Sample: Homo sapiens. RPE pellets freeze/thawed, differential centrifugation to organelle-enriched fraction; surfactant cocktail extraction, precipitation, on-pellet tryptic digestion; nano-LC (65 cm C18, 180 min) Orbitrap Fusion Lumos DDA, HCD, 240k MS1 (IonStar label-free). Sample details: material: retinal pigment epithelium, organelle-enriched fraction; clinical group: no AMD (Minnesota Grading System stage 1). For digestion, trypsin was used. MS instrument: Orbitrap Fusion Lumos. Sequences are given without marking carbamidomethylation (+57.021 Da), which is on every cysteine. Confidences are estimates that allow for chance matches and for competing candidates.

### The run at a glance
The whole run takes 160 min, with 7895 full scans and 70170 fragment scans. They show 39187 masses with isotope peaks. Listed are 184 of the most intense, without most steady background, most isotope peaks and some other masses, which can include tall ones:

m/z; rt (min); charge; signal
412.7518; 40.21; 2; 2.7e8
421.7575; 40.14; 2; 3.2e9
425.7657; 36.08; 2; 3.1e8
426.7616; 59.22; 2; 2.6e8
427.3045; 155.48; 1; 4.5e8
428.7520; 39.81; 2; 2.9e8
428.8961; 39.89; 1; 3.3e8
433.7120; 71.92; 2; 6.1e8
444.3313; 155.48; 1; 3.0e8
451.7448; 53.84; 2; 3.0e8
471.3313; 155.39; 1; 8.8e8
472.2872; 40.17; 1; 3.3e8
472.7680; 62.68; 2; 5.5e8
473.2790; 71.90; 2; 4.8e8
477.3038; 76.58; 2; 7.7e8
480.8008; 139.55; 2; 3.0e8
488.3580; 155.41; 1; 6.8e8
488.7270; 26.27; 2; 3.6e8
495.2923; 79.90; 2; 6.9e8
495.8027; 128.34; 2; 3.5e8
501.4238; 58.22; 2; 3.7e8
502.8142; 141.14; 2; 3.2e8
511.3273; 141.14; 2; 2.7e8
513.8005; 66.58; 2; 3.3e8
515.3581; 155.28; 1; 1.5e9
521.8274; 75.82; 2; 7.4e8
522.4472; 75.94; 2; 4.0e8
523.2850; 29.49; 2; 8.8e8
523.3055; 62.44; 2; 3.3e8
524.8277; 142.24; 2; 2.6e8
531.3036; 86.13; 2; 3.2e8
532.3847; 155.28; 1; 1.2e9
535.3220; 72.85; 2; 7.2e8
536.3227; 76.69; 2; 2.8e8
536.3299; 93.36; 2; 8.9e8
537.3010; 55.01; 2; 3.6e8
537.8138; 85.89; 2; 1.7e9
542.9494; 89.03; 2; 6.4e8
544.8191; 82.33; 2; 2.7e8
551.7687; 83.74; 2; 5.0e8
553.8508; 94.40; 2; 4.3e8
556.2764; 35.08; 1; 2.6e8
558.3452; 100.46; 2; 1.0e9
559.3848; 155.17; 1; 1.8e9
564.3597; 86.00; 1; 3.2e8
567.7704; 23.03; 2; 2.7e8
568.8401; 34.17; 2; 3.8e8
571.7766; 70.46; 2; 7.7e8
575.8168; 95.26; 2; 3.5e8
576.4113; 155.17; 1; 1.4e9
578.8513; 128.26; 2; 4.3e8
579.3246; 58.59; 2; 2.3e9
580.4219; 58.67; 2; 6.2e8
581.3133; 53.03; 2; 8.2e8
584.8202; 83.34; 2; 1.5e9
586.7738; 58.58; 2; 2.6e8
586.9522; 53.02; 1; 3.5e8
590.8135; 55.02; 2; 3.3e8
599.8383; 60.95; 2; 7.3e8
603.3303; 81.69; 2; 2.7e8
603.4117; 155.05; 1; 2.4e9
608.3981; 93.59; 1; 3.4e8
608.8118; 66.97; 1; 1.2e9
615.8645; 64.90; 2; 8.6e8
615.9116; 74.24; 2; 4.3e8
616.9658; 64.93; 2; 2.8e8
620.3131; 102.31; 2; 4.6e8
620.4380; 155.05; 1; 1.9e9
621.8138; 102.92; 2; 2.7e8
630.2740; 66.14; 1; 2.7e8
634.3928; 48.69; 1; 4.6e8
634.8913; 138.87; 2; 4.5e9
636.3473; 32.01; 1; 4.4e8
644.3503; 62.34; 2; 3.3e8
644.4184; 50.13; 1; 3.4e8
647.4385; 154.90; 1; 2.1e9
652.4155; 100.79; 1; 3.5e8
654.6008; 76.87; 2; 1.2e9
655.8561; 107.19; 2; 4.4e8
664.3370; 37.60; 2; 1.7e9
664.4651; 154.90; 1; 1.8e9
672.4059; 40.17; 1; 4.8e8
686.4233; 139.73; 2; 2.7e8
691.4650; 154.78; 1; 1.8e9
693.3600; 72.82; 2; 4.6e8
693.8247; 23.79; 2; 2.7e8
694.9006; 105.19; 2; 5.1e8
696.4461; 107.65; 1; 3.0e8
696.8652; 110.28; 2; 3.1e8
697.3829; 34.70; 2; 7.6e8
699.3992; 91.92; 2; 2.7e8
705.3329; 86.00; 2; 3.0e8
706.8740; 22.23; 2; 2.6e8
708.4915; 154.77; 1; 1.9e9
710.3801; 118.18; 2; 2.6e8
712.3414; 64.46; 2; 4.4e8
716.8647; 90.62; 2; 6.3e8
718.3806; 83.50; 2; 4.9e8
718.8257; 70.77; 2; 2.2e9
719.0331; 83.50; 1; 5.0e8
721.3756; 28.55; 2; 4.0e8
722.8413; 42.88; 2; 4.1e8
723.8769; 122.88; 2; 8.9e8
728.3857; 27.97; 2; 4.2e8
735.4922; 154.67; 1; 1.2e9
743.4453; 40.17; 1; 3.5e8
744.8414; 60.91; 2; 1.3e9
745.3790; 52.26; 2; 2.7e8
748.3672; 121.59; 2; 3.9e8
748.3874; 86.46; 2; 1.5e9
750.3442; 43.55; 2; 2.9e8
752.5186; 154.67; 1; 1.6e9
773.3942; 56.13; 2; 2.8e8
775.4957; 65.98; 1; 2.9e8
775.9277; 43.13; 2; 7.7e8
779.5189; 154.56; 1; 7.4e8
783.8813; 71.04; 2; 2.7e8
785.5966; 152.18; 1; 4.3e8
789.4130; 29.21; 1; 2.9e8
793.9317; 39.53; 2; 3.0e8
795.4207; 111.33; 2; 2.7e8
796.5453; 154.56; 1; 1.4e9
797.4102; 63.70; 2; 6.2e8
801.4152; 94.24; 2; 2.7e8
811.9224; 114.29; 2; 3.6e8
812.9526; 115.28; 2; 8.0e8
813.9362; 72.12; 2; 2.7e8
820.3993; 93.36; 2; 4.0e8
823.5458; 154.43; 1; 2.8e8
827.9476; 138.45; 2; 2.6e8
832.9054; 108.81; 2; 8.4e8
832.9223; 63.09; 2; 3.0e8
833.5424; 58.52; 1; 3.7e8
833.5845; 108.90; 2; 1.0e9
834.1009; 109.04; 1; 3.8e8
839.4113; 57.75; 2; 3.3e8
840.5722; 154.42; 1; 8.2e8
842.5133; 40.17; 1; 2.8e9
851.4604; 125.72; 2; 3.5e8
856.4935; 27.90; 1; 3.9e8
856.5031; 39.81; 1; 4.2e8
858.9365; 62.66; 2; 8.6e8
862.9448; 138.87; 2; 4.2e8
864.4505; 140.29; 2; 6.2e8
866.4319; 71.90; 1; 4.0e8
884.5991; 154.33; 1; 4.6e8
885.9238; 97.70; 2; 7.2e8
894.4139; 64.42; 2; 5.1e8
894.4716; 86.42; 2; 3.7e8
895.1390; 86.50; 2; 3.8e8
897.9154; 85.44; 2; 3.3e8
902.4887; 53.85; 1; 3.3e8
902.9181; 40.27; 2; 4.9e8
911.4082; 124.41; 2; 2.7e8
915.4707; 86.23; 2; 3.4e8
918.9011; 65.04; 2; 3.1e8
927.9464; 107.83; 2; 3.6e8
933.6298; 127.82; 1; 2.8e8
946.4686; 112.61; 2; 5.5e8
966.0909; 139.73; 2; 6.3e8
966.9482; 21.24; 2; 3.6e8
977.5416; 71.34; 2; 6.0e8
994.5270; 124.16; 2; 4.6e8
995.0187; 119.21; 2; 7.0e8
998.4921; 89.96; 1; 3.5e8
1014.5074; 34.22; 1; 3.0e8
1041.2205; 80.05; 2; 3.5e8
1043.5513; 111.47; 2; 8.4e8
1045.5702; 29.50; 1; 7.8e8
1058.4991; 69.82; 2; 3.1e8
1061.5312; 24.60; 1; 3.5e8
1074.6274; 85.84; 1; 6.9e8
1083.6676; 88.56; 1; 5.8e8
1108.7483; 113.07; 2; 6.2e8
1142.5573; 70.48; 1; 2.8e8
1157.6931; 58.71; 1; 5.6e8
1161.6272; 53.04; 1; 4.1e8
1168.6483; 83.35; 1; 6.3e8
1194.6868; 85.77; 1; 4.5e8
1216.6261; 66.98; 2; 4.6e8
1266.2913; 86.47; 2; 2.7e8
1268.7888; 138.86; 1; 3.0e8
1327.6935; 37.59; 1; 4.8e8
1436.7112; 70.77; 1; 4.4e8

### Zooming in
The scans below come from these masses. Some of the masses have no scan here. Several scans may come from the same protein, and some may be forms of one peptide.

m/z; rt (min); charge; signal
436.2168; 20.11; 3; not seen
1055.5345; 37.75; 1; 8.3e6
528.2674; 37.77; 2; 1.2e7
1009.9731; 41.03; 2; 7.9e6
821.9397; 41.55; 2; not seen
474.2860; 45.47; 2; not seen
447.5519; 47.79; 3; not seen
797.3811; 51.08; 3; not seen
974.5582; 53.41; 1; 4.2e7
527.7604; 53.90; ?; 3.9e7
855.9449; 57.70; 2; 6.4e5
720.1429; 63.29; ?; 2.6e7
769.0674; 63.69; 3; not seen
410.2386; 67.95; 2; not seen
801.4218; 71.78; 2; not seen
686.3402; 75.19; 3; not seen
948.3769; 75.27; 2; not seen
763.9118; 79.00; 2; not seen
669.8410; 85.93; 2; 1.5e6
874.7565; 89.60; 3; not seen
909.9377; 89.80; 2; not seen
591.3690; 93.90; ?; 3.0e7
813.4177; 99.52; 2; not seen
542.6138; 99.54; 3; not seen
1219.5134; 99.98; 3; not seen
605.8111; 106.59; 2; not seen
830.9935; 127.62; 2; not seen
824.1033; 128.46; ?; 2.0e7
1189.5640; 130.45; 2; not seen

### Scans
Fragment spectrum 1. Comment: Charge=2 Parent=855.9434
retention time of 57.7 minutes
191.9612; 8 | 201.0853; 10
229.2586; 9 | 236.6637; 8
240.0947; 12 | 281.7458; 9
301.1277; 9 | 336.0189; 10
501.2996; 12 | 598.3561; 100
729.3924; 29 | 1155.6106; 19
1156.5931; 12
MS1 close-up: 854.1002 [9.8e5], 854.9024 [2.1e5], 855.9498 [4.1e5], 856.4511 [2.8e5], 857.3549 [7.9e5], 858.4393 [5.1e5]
Likeliest peptide: AEQQVNQLAMPPASVK
Reliability: 90%
Other candidates: none close
Fragment annotation: b2 (201.0853); y5 (501.2996); y6 (598.3561); y7 (729.3924); y11 (1155.6106)

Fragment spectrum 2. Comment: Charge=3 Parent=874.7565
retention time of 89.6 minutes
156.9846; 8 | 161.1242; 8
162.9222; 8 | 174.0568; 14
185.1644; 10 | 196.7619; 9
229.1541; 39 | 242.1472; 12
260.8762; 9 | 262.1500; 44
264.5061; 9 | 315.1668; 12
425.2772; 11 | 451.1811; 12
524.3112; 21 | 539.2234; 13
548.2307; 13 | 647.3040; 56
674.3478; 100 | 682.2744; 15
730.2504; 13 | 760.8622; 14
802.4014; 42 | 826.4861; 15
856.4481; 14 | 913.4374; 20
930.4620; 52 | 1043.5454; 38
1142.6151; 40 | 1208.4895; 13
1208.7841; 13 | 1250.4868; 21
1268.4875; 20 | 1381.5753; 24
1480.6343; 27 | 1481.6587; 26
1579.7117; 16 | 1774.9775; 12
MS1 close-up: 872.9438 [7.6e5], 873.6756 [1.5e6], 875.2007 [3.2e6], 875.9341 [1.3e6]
Likeliest peptide: [+42.0106]-MDPQNQHGSGSSLVVIQQPSLDSR
Reliability: 90%
Other candidates: none close
Fragment annotation: b1 (174.0568); int. IQ (242.1472); y2 (262.1500); y6 (674.3478); y7 (802.4014); y17-H2O^2 (856.4481); y8-NH3 (913.4374); y8 (930.4620); y9 (1043.5454); y10 (1142.6151); b12-H2O (1250.4868); b12 (1268.4875); b13 (1381.5753); b14 (1480.6343); b15 (1579.7117)

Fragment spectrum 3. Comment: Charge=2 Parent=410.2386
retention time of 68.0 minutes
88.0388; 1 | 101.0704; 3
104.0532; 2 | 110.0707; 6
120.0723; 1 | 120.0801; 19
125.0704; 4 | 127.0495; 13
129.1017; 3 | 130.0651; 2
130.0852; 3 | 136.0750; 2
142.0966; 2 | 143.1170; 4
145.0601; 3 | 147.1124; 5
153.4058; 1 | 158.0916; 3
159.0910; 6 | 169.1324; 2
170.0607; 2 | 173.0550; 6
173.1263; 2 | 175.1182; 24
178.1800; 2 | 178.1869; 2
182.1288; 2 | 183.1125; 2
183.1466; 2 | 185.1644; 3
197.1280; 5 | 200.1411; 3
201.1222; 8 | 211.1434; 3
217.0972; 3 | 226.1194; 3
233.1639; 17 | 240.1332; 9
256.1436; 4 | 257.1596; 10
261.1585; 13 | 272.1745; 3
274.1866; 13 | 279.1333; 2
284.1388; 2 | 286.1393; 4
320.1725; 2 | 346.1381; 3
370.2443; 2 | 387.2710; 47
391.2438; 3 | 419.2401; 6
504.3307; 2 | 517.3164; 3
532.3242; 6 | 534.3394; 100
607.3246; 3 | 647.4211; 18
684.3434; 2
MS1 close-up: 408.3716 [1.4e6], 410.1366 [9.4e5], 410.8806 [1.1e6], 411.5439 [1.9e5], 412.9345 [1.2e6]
Likeliest peptide: GDIFLVR
Reliability: 99%
Other candidates: none close
Fragment annotation: D immonium (88.0388); F immonium (120.0801); a2 (145.0601); y1-NH3 (158.0916); b2 (173.0550); y1 (175.1182); int. IF-CO (233.1639); y2-NH3 (257.1596); int. IF (261.1585); y2 (274.1866); b3 (286.1393); y3-NH3 (370.2443); y3 (387.2710); y4-NH3 (517.3164); y4 (534.3394); y5 (647.4211)

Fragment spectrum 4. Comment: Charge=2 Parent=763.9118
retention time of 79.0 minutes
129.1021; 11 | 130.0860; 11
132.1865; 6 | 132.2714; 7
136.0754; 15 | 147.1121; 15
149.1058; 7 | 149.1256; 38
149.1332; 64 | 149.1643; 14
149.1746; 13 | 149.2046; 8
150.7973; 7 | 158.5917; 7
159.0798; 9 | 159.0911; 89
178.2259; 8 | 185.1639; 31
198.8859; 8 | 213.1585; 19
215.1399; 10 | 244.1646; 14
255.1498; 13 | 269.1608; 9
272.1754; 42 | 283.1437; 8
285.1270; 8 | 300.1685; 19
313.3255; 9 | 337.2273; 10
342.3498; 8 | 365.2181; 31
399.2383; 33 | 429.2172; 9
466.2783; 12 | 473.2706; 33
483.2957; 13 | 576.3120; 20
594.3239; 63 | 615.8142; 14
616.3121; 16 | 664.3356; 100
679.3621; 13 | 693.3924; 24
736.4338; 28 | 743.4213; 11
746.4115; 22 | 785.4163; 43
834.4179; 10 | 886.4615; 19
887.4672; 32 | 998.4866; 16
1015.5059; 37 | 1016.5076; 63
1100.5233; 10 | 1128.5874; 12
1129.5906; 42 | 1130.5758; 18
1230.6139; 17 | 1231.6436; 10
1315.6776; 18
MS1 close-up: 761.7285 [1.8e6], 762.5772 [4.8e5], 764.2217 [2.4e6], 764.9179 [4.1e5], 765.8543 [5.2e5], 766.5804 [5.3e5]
Likeliest peptide: LVWIETPTNPTQK
Reliability: 99%
Other candidates: none close
Fragment annotation: y1-H2O (129.1021); y1-NH3 (130.0860); y1 (147.1121); W immonium (159.0911); a2 (185.1639); b2 (213.1585); b3 (399.2383); y4 (473.2706); y7 (785.4163); y8 (886.4615); y9-NH3 (998.4866); y9 (1015.5059); y10 (1128.5874)

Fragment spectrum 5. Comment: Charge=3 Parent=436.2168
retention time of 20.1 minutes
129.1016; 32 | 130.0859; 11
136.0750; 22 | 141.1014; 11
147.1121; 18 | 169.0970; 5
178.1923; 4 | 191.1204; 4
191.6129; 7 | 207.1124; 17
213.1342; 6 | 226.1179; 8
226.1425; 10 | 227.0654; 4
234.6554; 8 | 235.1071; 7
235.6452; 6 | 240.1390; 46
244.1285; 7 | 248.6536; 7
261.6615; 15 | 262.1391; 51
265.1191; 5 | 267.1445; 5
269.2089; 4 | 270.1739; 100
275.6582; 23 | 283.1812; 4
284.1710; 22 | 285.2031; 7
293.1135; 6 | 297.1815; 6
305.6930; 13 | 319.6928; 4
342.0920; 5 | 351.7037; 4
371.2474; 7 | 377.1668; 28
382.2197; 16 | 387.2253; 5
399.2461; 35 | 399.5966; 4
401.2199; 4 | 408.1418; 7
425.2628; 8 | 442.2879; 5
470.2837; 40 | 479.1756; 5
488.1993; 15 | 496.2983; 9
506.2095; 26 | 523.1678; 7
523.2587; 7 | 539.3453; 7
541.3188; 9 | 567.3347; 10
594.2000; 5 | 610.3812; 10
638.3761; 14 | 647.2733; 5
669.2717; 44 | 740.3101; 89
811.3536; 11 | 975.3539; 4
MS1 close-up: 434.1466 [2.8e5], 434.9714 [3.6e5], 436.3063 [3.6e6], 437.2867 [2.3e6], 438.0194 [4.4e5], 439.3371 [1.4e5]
Likeliest peptide: RKNPAAYEN[+0.9840]DK
Reliability: 99%
Other candidates: none close
Fragment annotation: y1-H2O (129.1016); y1-NH3 (130.0859); Y immonium (136.0750); int. PA-CO (141.1014); y1 (147.1121); int. PA (169.0970); b3-H2O^2 (191.1204); b3-NH3^2 (191.6129); int. AY-CO (207.1124); int. AY (235.1071); b4-NH3^2 (240.1390); y2-H2O (244.1285); b4^2 (248.6536); y2 (262.1391); int. YE-CO (265.1191); b5-NH3^2 (275.6582); b5^2 (284.1710); b2 (285.2031); int. YE (293.1135); b6^2 (319.6928); a3 (371.2474); y3 (377.1668); b3-NH3 (382.2197); b3 (399.2461); b7^2 (401.2199); int. YEN[+0.9840] (408.1418); int. AYEN[+0.9840] (479.1756); y4-H2O (488.1993); b4 (496.2983); y4 (506.2095); int. YEN[+0.9840]D (523.1678); b9^2 (523.2587); b5 (567.3347); a6 (610.3812); b6 (638.3761); y5 (669.2717); y6 (740.3101); y7 (811.3536)

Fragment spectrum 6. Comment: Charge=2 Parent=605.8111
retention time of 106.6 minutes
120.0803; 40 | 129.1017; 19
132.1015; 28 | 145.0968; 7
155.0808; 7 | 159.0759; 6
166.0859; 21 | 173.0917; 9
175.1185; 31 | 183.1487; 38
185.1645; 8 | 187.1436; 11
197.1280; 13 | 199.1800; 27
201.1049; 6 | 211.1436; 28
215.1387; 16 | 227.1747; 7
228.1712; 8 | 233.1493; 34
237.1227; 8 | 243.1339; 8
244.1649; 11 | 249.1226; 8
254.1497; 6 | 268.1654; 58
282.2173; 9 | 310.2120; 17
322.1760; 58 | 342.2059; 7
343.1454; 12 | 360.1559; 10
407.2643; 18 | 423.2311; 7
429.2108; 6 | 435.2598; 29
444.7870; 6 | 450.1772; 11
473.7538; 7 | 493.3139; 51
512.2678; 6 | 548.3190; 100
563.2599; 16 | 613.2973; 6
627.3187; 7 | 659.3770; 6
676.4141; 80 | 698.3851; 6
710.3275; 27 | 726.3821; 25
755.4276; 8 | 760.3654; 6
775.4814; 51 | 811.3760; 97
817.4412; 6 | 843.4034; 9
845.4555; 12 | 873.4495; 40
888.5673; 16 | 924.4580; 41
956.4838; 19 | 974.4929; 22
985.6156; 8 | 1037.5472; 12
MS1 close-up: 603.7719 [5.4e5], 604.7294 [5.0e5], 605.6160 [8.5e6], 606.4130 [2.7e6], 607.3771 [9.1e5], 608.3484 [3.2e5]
Likeliest peptide: unidentified

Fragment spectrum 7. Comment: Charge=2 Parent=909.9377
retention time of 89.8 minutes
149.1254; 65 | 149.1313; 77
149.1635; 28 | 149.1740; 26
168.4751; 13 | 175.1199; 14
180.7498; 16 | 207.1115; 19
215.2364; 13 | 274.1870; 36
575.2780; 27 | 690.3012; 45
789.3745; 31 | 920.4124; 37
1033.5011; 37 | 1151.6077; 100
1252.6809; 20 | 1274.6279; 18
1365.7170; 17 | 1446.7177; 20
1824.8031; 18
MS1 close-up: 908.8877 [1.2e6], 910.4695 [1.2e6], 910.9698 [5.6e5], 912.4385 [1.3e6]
Likeliest peptide: LMQGDQILMVN[+0.9840]GEDVR
Reliability: 99%
Other candidates: none close
Fragment annotation: y1 (175.1199); y2 (274.1870); y5 (575.2780); y6 (690.3012); y7 (789.3745); y8 (920.4124); y9 (1033.5011); y11 (1274.6279); y13 (1446.7177)

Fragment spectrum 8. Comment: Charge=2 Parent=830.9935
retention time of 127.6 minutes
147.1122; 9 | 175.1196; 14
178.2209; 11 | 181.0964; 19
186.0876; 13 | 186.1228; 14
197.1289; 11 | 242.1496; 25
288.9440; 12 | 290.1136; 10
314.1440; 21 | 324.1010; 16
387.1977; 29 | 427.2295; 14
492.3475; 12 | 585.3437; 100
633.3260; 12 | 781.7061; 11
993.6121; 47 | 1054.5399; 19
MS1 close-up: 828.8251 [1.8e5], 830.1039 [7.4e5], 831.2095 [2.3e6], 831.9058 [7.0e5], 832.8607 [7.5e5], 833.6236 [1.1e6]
Likeliest peptide: LQGQQLPVVLPPIMK
Reliability: 90%
Other candidates: none close
Fragment annotation: y1 (147.1122); int. QG (186.0876); int. PV (197.1289); b2 (242.1496); int. QGQ (314.1440); b4 (427.2295); y5 (585.3437); y9 (993.6121)

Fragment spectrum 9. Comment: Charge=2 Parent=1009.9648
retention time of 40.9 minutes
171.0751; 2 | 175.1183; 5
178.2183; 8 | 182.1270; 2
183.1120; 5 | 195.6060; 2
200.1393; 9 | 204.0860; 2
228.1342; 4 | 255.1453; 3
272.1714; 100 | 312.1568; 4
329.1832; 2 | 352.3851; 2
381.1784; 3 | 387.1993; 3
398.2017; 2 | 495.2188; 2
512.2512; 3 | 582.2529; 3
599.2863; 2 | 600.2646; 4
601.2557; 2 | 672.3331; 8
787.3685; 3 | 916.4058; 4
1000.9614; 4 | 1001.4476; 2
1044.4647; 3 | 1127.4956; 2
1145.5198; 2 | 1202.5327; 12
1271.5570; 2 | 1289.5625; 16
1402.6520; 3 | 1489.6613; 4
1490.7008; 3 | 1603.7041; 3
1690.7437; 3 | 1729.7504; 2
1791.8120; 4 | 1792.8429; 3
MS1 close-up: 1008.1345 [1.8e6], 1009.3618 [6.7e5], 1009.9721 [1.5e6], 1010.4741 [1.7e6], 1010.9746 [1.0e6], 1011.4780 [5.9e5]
Likeliest peptide: QVTSNSLSGTQEDGLDDPR
Reliability: 99%
Other candidates: none close
Fragment annotation: y1 (175.1183); a2 (200.1393); b2 (228.1342); y2-NH3 (255.1453); y2 (272.1714); b3-NH3 (312.1568); b3 (329.1832); y3 (387.1993); b4-H2O (398.2017); b5-H2O (512.2512); b6-H2O (599.2863); b6-NH3 (600.2646); y6 (672.3331); y7 (787.3685); y8 (916.4058); precursor-H2O^2 (1000.9614); precursor-NH3^2 (1001.4476); y9 (1044.4647); y10-H2O (1127.4956); y10 (1145.5198); y11 (1202.5327); y12-H2O (1271.5570); y12 (1289.5625); y13 (1402.6520); y14 (1489.6613); y15 (1603.7041); y16 (1690.7437); b17-H2O (1729.7504); y17 (1791.8120)

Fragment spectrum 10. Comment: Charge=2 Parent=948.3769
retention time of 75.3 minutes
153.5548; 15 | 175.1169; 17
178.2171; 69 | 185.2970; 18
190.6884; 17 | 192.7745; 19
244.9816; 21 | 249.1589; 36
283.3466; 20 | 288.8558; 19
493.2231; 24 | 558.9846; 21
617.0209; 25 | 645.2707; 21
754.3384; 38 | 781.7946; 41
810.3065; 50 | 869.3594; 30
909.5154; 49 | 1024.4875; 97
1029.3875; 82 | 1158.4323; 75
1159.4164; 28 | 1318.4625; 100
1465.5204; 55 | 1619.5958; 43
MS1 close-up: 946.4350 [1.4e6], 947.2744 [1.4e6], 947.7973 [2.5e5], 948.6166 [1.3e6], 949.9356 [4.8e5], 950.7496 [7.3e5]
Likeliest peptide: IYGPFCECDNFSCAR
Reliability: 99%
Other candidates: none close
Fragment annotation: y1 (175.1169); a2 (249.1589); y4 (493.2231); y6 (754.3384); y12^2 (781.7946); y13^2 (810.3065); y7 (869.3594); y8 (1029.3875); y9 (1158.4323); y10 (1318.4625); y11 (1465.5204); y13 (1619.5958)

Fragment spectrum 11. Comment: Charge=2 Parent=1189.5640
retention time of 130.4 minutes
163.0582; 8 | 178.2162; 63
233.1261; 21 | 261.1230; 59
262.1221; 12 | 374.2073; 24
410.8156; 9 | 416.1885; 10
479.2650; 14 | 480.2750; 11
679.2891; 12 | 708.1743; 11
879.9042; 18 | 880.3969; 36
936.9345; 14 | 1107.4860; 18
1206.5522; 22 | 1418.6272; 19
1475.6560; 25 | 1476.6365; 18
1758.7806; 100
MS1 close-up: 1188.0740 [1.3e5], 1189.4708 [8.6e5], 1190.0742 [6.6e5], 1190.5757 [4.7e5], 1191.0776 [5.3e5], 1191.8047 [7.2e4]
Likeliest peptide: VFPYIPWGPDVNNTVCTNER
Reliability: 90%
Other candidates: none close
Fragment annotation: int. PY (261.1230); int. PYI (374.2073); y5 (679.2891); y15^2 (879.9042); y9 (1107.4860); y10 (1206.5522); y12 (1418.6272); y13 (1475.6560); y15 (1758.7806)

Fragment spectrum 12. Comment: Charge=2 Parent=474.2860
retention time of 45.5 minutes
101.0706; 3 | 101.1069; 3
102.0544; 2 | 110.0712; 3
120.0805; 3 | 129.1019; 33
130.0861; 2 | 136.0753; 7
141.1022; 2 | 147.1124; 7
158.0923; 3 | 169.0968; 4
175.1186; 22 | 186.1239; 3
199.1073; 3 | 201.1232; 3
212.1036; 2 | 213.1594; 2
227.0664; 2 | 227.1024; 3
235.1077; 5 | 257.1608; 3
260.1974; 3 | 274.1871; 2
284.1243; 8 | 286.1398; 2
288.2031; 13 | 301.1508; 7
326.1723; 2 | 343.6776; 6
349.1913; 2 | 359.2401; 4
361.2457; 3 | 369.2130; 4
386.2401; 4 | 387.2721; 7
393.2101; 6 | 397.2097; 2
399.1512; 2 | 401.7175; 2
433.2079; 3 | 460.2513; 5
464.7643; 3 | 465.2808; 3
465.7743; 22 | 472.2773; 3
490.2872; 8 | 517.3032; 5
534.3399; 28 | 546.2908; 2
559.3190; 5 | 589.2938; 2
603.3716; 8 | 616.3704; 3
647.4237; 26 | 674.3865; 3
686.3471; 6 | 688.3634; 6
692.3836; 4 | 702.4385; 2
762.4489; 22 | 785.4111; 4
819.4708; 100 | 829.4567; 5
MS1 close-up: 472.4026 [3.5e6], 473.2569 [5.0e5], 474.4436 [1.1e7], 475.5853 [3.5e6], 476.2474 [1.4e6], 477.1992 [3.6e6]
Relative to scan 3, the neutral mass is about 128.09 Da heavier. Shared peaks include scan 3's y1, y2, y3, y4 and y5. Moved by the same mass: that scan's b2 to 301.1508 (b3 here).
Likeliest peptide: KGDIFLVR
Reliability: 99%
Other candidates: none close
Fragment annotation: a1 (101.1069); F immonium (120.0805); y1-NH3 (158.0923); b2-NH3 (169.0968); y1 (175.1186); b2 (186.1239); b4-NH3^2 (199.1073); int. LV (213.1594); y2-NH3 (257.1608); y2 (274.1871); b3-NH3 (284.1243); int. GDI (286.1398); b3 (301.1508); y3 (387.2721); b4-NH3 (397.2097); int. GDIF (433.2079); precursor-H2O^2 (465.2808); precursor-NH3^2 (465.7743); y4 (534.3399); y5 (647.4237); b6 (674.3865); y6 (762.4489); y7 (819.4708)

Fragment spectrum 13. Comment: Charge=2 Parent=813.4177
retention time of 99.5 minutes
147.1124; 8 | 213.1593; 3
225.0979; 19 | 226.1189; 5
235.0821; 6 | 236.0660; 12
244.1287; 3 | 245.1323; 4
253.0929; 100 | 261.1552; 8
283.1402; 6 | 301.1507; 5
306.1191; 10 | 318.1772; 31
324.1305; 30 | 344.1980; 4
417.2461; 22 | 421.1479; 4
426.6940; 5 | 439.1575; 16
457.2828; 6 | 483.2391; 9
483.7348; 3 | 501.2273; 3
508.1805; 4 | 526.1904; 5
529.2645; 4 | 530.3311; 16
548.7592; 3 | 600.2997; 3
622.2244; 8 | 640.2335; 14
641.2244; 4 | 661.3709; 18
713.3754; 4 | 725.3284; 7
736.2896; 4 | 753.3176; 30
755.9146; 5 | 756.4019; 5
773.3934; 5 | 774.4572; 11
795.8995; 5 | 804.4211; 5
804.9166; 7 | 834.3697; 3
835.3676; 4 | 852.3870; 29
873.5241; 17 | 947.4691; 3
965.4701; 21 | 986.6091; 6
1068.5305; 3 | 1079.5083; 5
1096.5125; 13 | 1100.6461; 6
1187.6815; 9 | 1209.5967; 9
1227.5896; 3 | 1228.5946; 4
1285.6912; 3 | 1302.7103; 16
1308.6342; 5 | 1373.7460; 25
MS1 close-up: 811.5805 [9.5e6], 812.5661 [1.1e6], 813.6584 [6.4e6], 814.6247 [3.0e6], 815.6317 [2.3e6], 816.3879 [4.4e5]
Likeliest peptide: DHADSNIVIMLVGNK
Reliability: 99%
Other candidates: none close
Fragment annotation: y1 (147.1124); int. IV (213.1593); a2 (225.0979); b2-H2O (235.0821); y2-NH3 (244.1287); int. IM (245.1323); b2 (253.0929); y2 (261.1552); y3-NH3 (301.1507); b3-H2O (306.1191); y3 (318.1772); b3 (324.1305); int. VIM (344.1980); y4 (417.2461); b4-H2O (421.1479); b8^2 (426.6940); b4 (439.1575); int. IVIM (457.2828); b9^2 (483.2391); b5-H2O (508.1805); b5 (526.1904); y5 (530.3311); b10^2 (548.7592); b6-H2O (622.2244); b6 (640.2335); y6 (661.3709); b7-NH3 (736.2896); b7 (753.3176); y14^2 (755.9146); y7 (774.4572); precursor-H2O^2 (804.4211); precursor-H2O^2 isotope (804.9166); b8-H2O (834.3697); b8-H2O isotope (835.3676); b8 (852.3870); y8 (873.5241); b9 (965.4701); y9 (986.6091); b10 (1096.5125); y10 (1100.6461); y11 (1187.6815); b11 (1209.5967); y12-NH3 (1285.6912); y12 (1302.7103); y13 (1373.7460)

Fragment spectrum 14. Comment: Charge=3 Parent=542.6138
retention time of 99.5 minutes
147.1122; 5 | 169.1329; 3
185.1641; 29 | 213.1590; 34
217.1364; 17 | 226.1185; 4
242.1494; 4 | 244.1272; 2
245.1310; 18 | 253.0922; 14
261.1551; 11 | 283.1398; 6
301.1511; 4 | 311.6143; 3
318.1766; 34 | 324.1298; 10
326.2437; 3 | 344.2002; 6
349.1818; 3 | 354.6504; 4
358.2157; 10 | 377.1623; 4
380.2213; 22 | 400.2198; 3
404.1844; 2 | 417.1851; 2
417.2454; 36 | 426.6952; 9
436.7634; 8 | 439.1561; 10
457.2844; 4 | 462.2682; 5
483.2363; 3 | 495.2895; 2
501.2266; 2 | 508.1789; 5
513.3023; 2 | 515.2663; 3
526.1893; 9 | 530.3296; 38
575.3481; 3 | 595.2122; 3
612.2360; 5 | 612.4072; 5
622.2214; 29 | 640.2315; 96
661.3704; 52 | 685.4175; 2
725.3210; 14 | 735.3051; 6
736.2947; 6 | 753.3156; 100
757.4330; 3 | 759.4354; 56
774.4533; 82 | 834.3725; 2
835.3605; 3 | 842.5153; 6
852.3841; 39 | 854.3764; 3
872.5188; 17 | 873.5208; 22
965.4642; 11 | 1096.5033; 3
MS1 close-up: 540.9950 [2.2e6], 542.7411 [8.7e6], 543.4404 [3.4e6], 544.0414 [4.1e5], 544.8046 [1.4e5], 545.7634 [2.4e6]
The same neutral mass as scan 13, at another charge and at about the same time. Shared peaks include that scan's y1, y2, y3, y4, y5, y6, y7 and y8.
Likeliest peptide: DHADSNIVIMLVGNK
Reliability: 99%
Other candidates: none close
Fragment annotation: y1 (147.1122); int. IV-CO (185.1641); int. IV (213.1590); int. IM-CO (217.1364); y2-NH3 (244.1272); int. IM (245.1310); b2 (253.0922); y2 (261.1551); y3-NH3 (301.1511); b6-H2O^2 (311.6143); y3 (318.1766); b3 (324.1298); int. IVI (326.2437); int. VIM (344.2002); int. IML (358.2157); b7^2 (377.1623); y4-NH3 (400.2198); y4 (417.2454); b8^2 (426.6952); b4 (439.1561); int. IVIM (457.2844); b9^2 (483.2363); b5-H2O (508.1789); y5-NH3 (513.3023); b5 (526.1893); y5 (530.3296); a6 (612.2360); b6-H2O (622.2214); b6 (640.2315); y6 (661.3704); a7 (725.3210); b7-H2O (735.3051); b7-NH3 (736.2947); b7 (753.3156); y7-NH3 (757.4330); y7 (774.4533); b8-H2O (834.3725); b8-NH3 (835.3605); b8 (852.3841); y8 (873.5208); b9 (965.4642); b10 (1096.5033)

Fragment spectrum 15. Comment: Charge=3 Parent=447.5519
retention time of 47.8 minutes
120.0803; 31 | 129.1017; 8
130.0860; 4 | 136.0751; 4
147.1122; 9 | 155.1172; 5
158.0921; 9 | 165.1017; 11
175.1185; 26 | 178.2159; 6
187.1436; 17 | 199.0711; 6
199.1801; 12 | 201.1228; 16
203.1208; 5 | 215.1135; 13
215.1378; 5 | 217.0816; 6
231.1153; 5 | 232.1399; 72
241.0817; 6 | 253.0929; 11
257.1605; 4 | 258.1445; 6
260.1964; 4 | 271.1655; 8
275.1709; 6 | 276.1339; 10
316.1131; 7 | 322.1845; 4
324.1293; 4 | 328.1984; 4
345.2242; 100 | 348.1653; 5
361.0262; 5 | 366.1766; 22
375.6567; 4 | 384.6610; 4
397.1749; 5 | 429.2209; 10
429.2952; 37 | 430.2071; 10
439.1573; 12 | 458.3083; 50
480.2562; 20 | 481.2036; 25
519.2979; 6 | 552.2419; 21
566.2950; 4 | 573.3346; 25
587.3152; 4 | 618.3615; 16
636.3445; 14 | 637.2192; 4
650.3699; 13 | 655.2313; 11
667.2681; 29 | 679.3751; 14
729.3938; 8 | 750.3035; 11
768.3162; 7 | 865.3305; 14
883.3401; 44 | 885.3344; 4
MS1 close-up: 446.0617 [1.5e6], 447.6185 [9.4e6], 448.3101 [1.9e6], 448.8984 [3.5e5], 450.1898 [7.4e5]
Likeliest peptide: DLHDAN[+0.9840]TDLIGR
Reliability: 99%
Other candidates: none close
Fragment annotation: y1-NH3 (158.0921); y1 (175.1185); int. N[+0.9840]T-H2O (199.0711); a2 (201.1228); y2-NH3 (215.1135); int. N[+0.9840]T (217.0816); y2 (232.1399); int. HD (253.0929); int. HDA (324.1293); y3-NH3 (328.1984); y3 (345.2242); b3-H2O (348.1653); b3 (366.1766); b7-H2O^2 (375.6567); b7^2 (384.6610); int. HDAN[+0.9840] (439.1573); y4 (458.3083); b4 (481.2036); b5 (552.2419); y5 (573.3346); b6 (667.2681); b7-H2O (750.3035); b7 (768.3162); b8-H2O (865.3305); b8 (883.3401)

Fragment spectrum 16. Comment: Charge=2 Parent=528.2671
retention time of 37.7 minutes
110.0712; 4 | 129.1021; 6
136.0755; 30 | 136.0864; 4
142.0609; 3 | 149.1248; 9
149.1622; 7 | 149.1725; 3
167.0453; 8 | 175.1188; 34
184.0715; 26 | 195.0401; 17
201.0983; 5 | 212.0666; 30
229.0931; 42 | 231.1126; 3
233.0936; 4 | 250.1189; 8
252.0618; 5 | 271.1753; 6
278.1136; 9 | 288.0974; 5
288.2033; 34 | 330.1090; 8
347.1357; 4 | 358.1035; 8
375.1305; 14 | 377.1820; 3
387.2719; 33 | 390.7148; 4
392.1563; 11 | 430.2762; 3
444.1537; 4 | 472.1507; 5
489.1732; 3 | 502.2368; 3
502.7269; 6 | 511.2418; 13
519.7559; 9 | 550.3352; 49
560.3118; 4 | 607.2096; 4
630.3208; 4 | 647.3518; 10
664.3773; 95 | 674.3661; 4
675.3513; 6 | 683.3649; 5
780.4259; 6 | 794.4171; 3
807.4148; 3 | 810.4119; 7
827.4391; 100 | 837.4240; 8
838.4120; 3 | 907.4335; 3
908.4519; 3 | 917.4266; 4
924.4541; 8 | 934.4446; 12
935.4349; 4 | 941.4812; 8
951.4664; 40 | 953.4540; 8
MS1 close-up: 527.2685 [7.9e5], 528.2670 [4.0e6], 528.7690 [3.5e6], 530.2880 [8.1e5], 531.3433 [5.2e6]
Likeliest peptide: NNYNYVIR
Reliability: 99%
Other candidates: none close
Fragment annotation: Y immonium (136.0755); y1 (175.1188); a2 (201.0983); b2-NH3 (212.0666); b2 (229.0931); int. NY-CO (250.1189); y2-NH3 (271.1753); int. NY (278.1136); y2 (288.2033); b3-NH3 (375.1305); int. NYV (377.1820); y3 (387.2719); b3 (392.1563); b4-NH3 (489.1732); precursor-NH3^2 (519.7559); y4 (550.3352); y5-NH3 (647.3518); y5 (664.3773); y6-NH3 (810.4119); y6 (827.4391); y7-NH3 (924.4541); y7 (941.4812)

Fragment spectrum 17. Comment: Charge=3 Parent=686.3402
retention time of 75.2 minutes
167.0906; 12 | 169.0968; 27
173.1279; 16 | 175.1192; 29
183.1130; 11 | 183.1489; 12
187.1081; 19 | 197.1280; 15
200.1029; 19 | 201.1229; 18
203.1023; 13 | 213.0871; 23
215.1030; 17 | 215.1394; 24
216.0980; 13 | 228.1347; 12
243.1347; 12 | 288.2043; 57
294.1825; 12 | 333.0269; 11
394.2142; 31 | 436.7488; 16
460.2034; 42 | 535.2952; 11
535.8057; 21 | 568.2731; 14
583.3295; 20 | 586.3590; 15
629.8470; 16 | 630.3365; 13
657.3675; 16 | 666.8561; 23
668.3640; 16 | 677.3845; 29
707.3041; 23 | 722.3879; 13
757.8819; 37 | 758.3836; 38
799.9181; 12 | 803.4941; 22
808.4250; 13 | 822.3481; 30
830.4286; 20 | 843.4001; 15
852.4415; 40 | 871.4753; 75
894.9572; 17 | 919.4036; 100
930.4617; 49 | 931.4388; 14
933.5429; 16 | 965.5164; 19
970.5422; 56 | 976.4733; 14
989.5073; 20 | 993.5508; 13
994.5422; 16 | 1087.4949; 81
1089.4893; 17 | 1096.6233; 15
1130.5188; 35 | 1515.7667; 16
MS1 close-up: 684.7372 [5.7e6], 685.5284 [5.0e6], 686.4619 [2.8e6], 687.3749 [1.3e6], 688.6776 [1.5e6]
Likeliest peptide: KGFIGPGVDVPAPDMNTGER
Reliability: 90%
Other candidates: none close
Fragment annotation: b2-NH3 (169.0968); y1 (175.1192); y8^2 (460.2034); b6-NH3 (583.3295); b7 (657.3675); b14-H2O^2 (666.8561); y6 (707.3041); y7 (822.3481); b9 (871.4753); y8 (919.4036); b10 (970.5422); y10 (1087.4949)

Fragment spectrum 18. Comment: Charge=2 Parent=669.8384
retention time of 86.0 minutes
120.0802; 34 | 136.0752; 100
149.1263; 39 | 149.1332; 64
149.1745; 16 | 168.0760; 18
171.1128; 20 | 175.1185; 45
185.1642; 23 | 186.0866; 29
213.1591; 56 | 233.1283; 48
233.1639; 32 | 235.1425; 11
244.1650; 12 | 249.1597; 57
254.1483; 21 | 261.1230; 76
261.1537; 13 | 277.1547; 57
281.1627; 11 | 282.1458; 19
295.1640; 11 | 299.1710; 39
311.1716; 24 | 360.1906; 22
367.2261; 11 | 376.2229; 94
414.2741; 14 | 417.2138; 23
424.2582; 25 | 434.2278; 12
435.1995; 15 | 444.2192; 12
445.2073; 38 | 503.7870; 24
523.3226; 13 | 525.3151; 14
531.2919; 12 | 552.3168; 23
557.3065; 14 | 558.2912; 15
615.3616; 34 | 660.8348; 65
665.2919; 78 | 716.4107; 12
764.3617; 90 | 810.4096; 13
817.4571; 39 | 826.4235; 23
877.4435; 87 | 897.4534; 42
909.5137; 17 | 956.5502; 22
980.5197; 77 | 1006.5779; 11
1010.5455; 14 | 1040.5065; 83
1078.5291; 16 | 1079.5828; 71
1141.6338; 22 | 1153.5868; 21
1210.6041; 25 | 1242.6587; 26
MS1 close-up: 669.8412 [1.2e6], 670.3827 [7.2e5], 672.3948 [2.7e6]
Likeliest peptide: QGLYLVTEMER
Reliability: 99%
Other candidates: none close
Fragment annotation: Y immonium (136.0752); b2-H2O (168.0760); y1 (175.1185); b2 (186.0866); b3-H2O (281.1627); b3-NH3 (282.1458); b3 (299.1710); int. YLV (376.2229); y3 (435.1995); b4-H2O (444.2192); b4-NH3 (445.2073); b5-H2O (557.3065); b5-NH3 (558.2912); precursor-H2O^2 (660.8348); y5 (665.2919); y6 (764.3617); y7 (877.4435); y8 (1040.5065); y9 (1153.5868); y10 (1210.6041)

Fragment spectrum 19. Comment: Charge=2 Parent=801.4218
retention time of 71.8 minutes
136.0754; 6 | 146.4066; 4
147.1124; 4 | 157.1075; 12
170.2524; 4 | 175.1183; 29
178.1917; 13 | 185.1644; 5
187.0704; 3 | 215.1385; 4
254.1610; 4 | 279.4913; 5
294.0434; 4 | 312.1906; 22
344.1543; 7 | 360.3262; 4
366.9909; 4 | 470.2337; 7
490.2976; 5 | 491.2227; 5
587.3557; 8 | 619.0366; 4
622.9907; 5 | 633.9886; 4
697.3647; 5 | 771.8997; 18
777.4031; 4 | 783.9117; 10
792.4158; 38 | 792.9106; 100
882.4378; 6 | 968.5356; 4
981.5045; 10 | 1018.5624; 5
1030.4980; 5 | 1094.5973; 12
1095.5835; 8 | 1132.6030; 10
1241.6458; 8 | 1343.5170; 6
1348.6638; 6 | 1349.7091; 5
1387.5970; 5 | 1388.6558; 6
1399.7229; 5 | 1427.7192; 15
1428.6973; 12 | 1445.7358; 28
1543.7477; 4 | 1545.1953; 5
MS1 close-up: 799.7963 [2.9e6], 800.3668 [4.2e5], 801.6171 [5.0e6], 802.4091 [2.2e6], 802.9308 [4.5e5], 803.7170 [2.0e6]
Likeliest peptide: RPSENLGQVLFGER
Reliability: 99%
Other candidates: none close
Fragment annotation: y1-H2O (157.1075); y1 (175.1183); int. GE (187.0704); b2 (254.1610); y3-NH3 (344.1543); b4 (470.2337); y4-NH3 (491.2227); b6 (697.3647); precursor-H2O^2 (792.4158); precursor-NH3^2 (792.9106); b8 (882.4378); b9 (981.5045); y9 (1018.5624); b10 (1094.5973); y10 (1132.6030); b11 (1241.6458); y12 (1348.6638); a13 (1399.7229); b13 (1427.7192); y13-NH3 (1428.6973); y13 (1445.7358)

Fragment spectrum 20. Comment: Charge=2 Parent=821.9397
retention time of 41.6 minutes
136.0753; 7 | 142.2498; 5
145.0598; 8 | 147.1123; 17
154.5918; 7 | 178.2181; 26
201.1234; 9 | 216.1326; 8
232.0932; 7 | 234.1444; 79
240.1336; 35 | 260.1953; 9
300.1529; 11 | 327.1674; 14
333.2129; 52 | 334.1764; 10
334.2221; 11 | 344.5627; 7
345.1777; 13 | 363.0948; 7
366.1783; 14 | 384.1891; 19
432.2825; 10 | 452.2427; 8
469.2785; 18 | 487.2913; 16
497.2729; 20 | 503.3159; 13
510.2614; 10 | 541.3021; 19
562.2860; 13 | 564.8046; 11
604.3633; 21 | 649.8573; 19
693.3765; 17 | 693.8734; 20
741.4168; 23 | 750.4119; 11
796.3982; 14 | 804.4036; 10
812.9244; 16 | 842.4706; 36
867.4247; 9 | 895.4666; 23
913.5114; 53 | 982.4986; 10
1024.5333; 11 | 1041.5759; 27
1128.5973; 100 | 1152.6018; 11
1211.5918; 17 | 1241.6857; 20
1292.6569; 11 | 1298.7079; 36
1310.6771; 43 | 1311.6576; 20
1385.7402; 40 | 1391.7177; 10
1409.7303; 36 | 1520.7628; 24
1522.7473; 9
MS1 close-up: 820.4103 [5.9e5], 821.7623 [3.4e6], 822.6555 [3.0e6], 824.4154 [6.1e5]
Likeliest peptide: GSLSGLSQATHTAVVSK
Reliability: 99%
Other candidates: none close
Fragment annotation: b2 (145.0598); y1 (147.1123); int. SL (201.1234); y2-H2O (216.1326); y2 (234.1444); b3-H2O (240.1336); b4-H2O (327.1674); y3 (333.2129); b4 (345.1777); b5-H2O (384.1891); y4 (432.2825); b6-H2O (497.2729); y5 (503.3159); y11^2 (564.8046); y6 (604.3633); y13^2 (649.8573); y14^2 (693.3765); y14^2 isotope (693.8734); y7 (741.4168); precursor-H2O^2 (812.9244); y8 (842.4706); y9 (913.5114); y10-NH3 (1024.5333); y10 (1041.5759); y11 (1128.5973); b13 (1211.5918); y12 (1241.6857); b14-H2O (1292.6569); y13 (1298.7079); b14 (1310.6771); y14 (1385.7402); b15-H2O (1391.7177); b15 (1409.7303)

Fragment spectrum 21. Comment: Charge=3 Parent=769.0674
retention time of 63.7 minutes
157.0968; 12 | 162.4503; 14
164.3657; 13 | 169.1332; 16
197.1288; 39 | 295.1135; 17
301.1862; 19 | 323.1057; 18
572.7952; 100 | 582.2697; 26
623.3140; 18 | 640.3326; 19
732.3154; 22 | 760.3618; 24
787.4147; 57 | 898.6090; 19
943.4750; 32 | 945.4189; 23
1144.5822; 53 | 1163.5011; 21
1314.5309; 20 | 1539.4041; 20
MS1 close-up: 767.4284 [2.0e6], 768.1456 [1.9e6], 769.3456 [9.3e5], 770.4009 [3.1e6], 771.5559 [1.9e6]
Likeliest peptide: VPVNWSHVNKPPYPALGGNMK
Reliability: 60%
Other candidates: anything else (40%)
Fragment annotation: a2 (169.1332); b2 (197.1288); y11^2 (572.7952); y8 (787.4147); y11 (1144.5822)

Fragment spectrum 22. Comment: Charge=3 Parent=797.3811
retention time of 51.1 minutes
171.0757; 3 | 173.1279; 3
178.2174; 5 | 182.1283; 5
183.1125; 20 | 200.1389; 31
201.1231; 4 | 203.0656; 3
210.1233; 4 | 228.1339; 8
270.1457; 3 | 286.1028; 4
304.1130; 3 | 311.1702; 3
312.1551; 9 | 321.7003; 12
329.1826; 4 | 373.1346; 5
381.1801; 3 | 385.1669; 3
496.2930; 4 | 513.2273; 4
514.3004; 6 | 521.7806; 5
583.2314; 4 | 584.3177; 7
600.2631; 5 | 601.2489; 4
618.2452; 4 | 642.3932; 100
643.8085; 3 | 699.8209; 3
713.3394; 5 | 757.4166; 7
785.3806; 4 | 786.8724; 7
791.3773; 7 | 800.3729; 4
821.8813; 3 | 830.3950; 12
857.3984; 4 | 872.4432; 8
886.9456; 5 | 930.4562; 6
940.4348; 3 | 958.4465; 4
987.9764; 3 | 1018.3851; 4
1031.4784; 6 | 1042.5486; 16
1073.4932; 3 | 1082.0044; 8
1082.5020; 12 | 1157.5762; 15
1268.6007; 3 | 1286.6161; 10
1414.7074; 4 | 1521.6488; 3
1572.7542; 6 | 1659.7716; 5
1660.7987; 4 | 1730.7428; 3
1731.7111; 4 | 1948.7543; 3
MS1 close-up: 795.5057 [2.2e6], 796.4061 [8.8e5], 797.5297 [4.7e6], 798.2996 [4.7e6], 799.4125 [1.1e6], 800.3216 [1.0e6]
Likeliest peptide: QVTSN[+0.9840]SLSGTQEDGLDDPRLEK
Reliability: 98%
Other candidates: none close
Fragment annotation: int. VT-CO (173.1279); int. VT-H2O (183.1125); a2 (200.1389); int. VT (201.1231); int. SN[+0.9840] (203.0656); b2-H2O (210.1233); b2 (228.1339); int. TSN[+0.9840]-H2O (286.1028); int. TSN[+0.9840] (304.1130); b3-H2O (311.1702); b3-NH3 (312.1551); y5^2 (321.7003); b3 (329.1826); int. QED (373.1346); b5-H2O (513.2273); y9^2 (521.7806); b6-H2O (600.2631); b6-NH3 (601.2489); y5 (642.3932); y11^2 (643.8085); b7-H2O (713.3394); y6 (757.4166); y14^2 (786.8724); precursor-H2O^3 (791.3773); b8-H2O (800.3729); y15-NH3^2 (821.8813); y15^2 (830.3950); b9-H2O (857.3984); y7 (872.4432); y16^2 (886.9456); y17^2 (930.4562); b10-H2O (958.4465); y18^2 (987.9764); y19^2 (1031.4784); y9 (1042.5486); y20-NH3^2 (1073.4932); y20^2 (1082.0044); y20^2 isotope (1082.5020); y10 (1157.5762); y11-H2O (1268.6007); y11 (1286.6161); y12 (1414.7074); y14 (1572.7542); y15 (1659.7716); b17-H2O (1730.7428); b17-NH3 (1731.7111)

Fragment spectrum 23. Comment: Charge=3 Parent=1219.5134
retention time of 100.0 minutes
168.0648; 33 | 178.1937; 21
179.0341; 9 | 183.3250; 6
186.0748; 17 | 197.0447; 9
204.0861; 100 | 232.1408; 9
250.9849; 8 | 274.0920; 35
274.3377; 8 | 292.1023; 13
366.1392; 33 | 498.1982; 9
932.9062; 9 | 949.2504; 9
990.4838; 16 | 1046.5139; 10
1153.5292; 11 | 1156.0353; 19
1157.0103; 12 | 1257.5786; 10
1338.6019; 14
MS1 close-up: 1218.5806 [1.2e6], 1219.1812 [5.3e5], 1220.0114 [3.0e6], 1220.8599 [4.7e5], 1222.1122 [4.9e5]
Likeliest peptide: unknown

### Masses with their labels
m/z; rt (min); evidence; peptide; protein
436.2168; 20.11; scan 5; RKNPAAYEN[+0.9840]DK; UQCRQ
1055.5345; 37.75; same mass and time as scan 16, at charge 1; NNYNYVIR; FRZB
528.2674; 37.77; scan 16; NNYNYVIR; FRZB
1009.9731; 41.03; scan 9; QVTSNSLSGTQEDGLDDPR; LRPAP1
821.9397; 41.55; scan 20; GSLSGLSQATHTAVVSK; TMCC2
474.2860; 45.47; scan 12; KGDIFLVR; VCP
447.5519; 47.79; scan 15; DLHDAN[+0.9840]TDLIGR; SLC16A1
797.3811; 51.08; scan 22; QVTSN[+0.9840]SLSGTQEDGLDDPRLEK; LRPAP1
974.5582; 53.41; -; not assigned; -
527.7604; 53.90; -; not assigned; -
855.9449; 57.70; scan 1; AEQQVNQLAMPPASVK; SPNS2
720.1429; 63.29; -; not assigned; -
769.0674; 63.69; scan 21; VPVNWSHVNKPPYPALGGNMK (uncertain); PLS1, if the peptide is right
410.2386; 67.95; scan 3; GDIFLVR; VCP
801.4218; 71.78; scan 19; RPSENLGQVLFGER; TM9SF2
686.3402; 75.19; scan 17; KGFIGPGVDVPAPDMNTGER; GLUD2
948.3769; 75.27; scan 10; IYGPFCECDNFSCAR; ITGB5
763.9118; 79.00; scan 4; LVWIETPTNPTQK; CTH
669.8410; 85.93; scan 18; QGLYLVTEMER; NBAS
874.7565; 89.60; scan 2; [+42.0106]-MDPQNQHGSGSSLVVIQQPSLDSR; SPRY1
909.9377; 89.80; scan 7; LMQGDQILMVN[+0.9840]GEDVR; MPDZ
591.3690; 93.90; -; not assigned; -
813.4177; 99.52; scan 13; DHADSNIVIMLVGNK; RAB11B (or a close relative)
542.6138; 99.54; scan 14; DHADSNIVIMLVGNK; RAB11B (or a close relative)
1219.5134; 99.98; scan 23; not assigned; -
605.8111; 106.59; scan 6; not assigned; -
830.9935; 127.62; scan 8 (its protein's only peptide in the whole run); LQGQQLPVVLPPIMK; ITSN2 (rests on one peptide)
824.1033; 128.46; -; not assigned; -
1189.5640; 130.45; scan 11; VFPYIPWGPDVNNTVCTNER; RHOT1

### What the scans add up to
- Scans 3 and 12: 2 peptides of Transitional endoplasmic reticulum ATPase (VCP, P55072). These scans cover residues 148-155 of its 806 residues.
- Scans 9 and 22: 2 peptides of Alpha-2-macroglobulin receptor-associated protein (LRPAP1, P30533). These scans cover residues 132-153 of its 357 residues.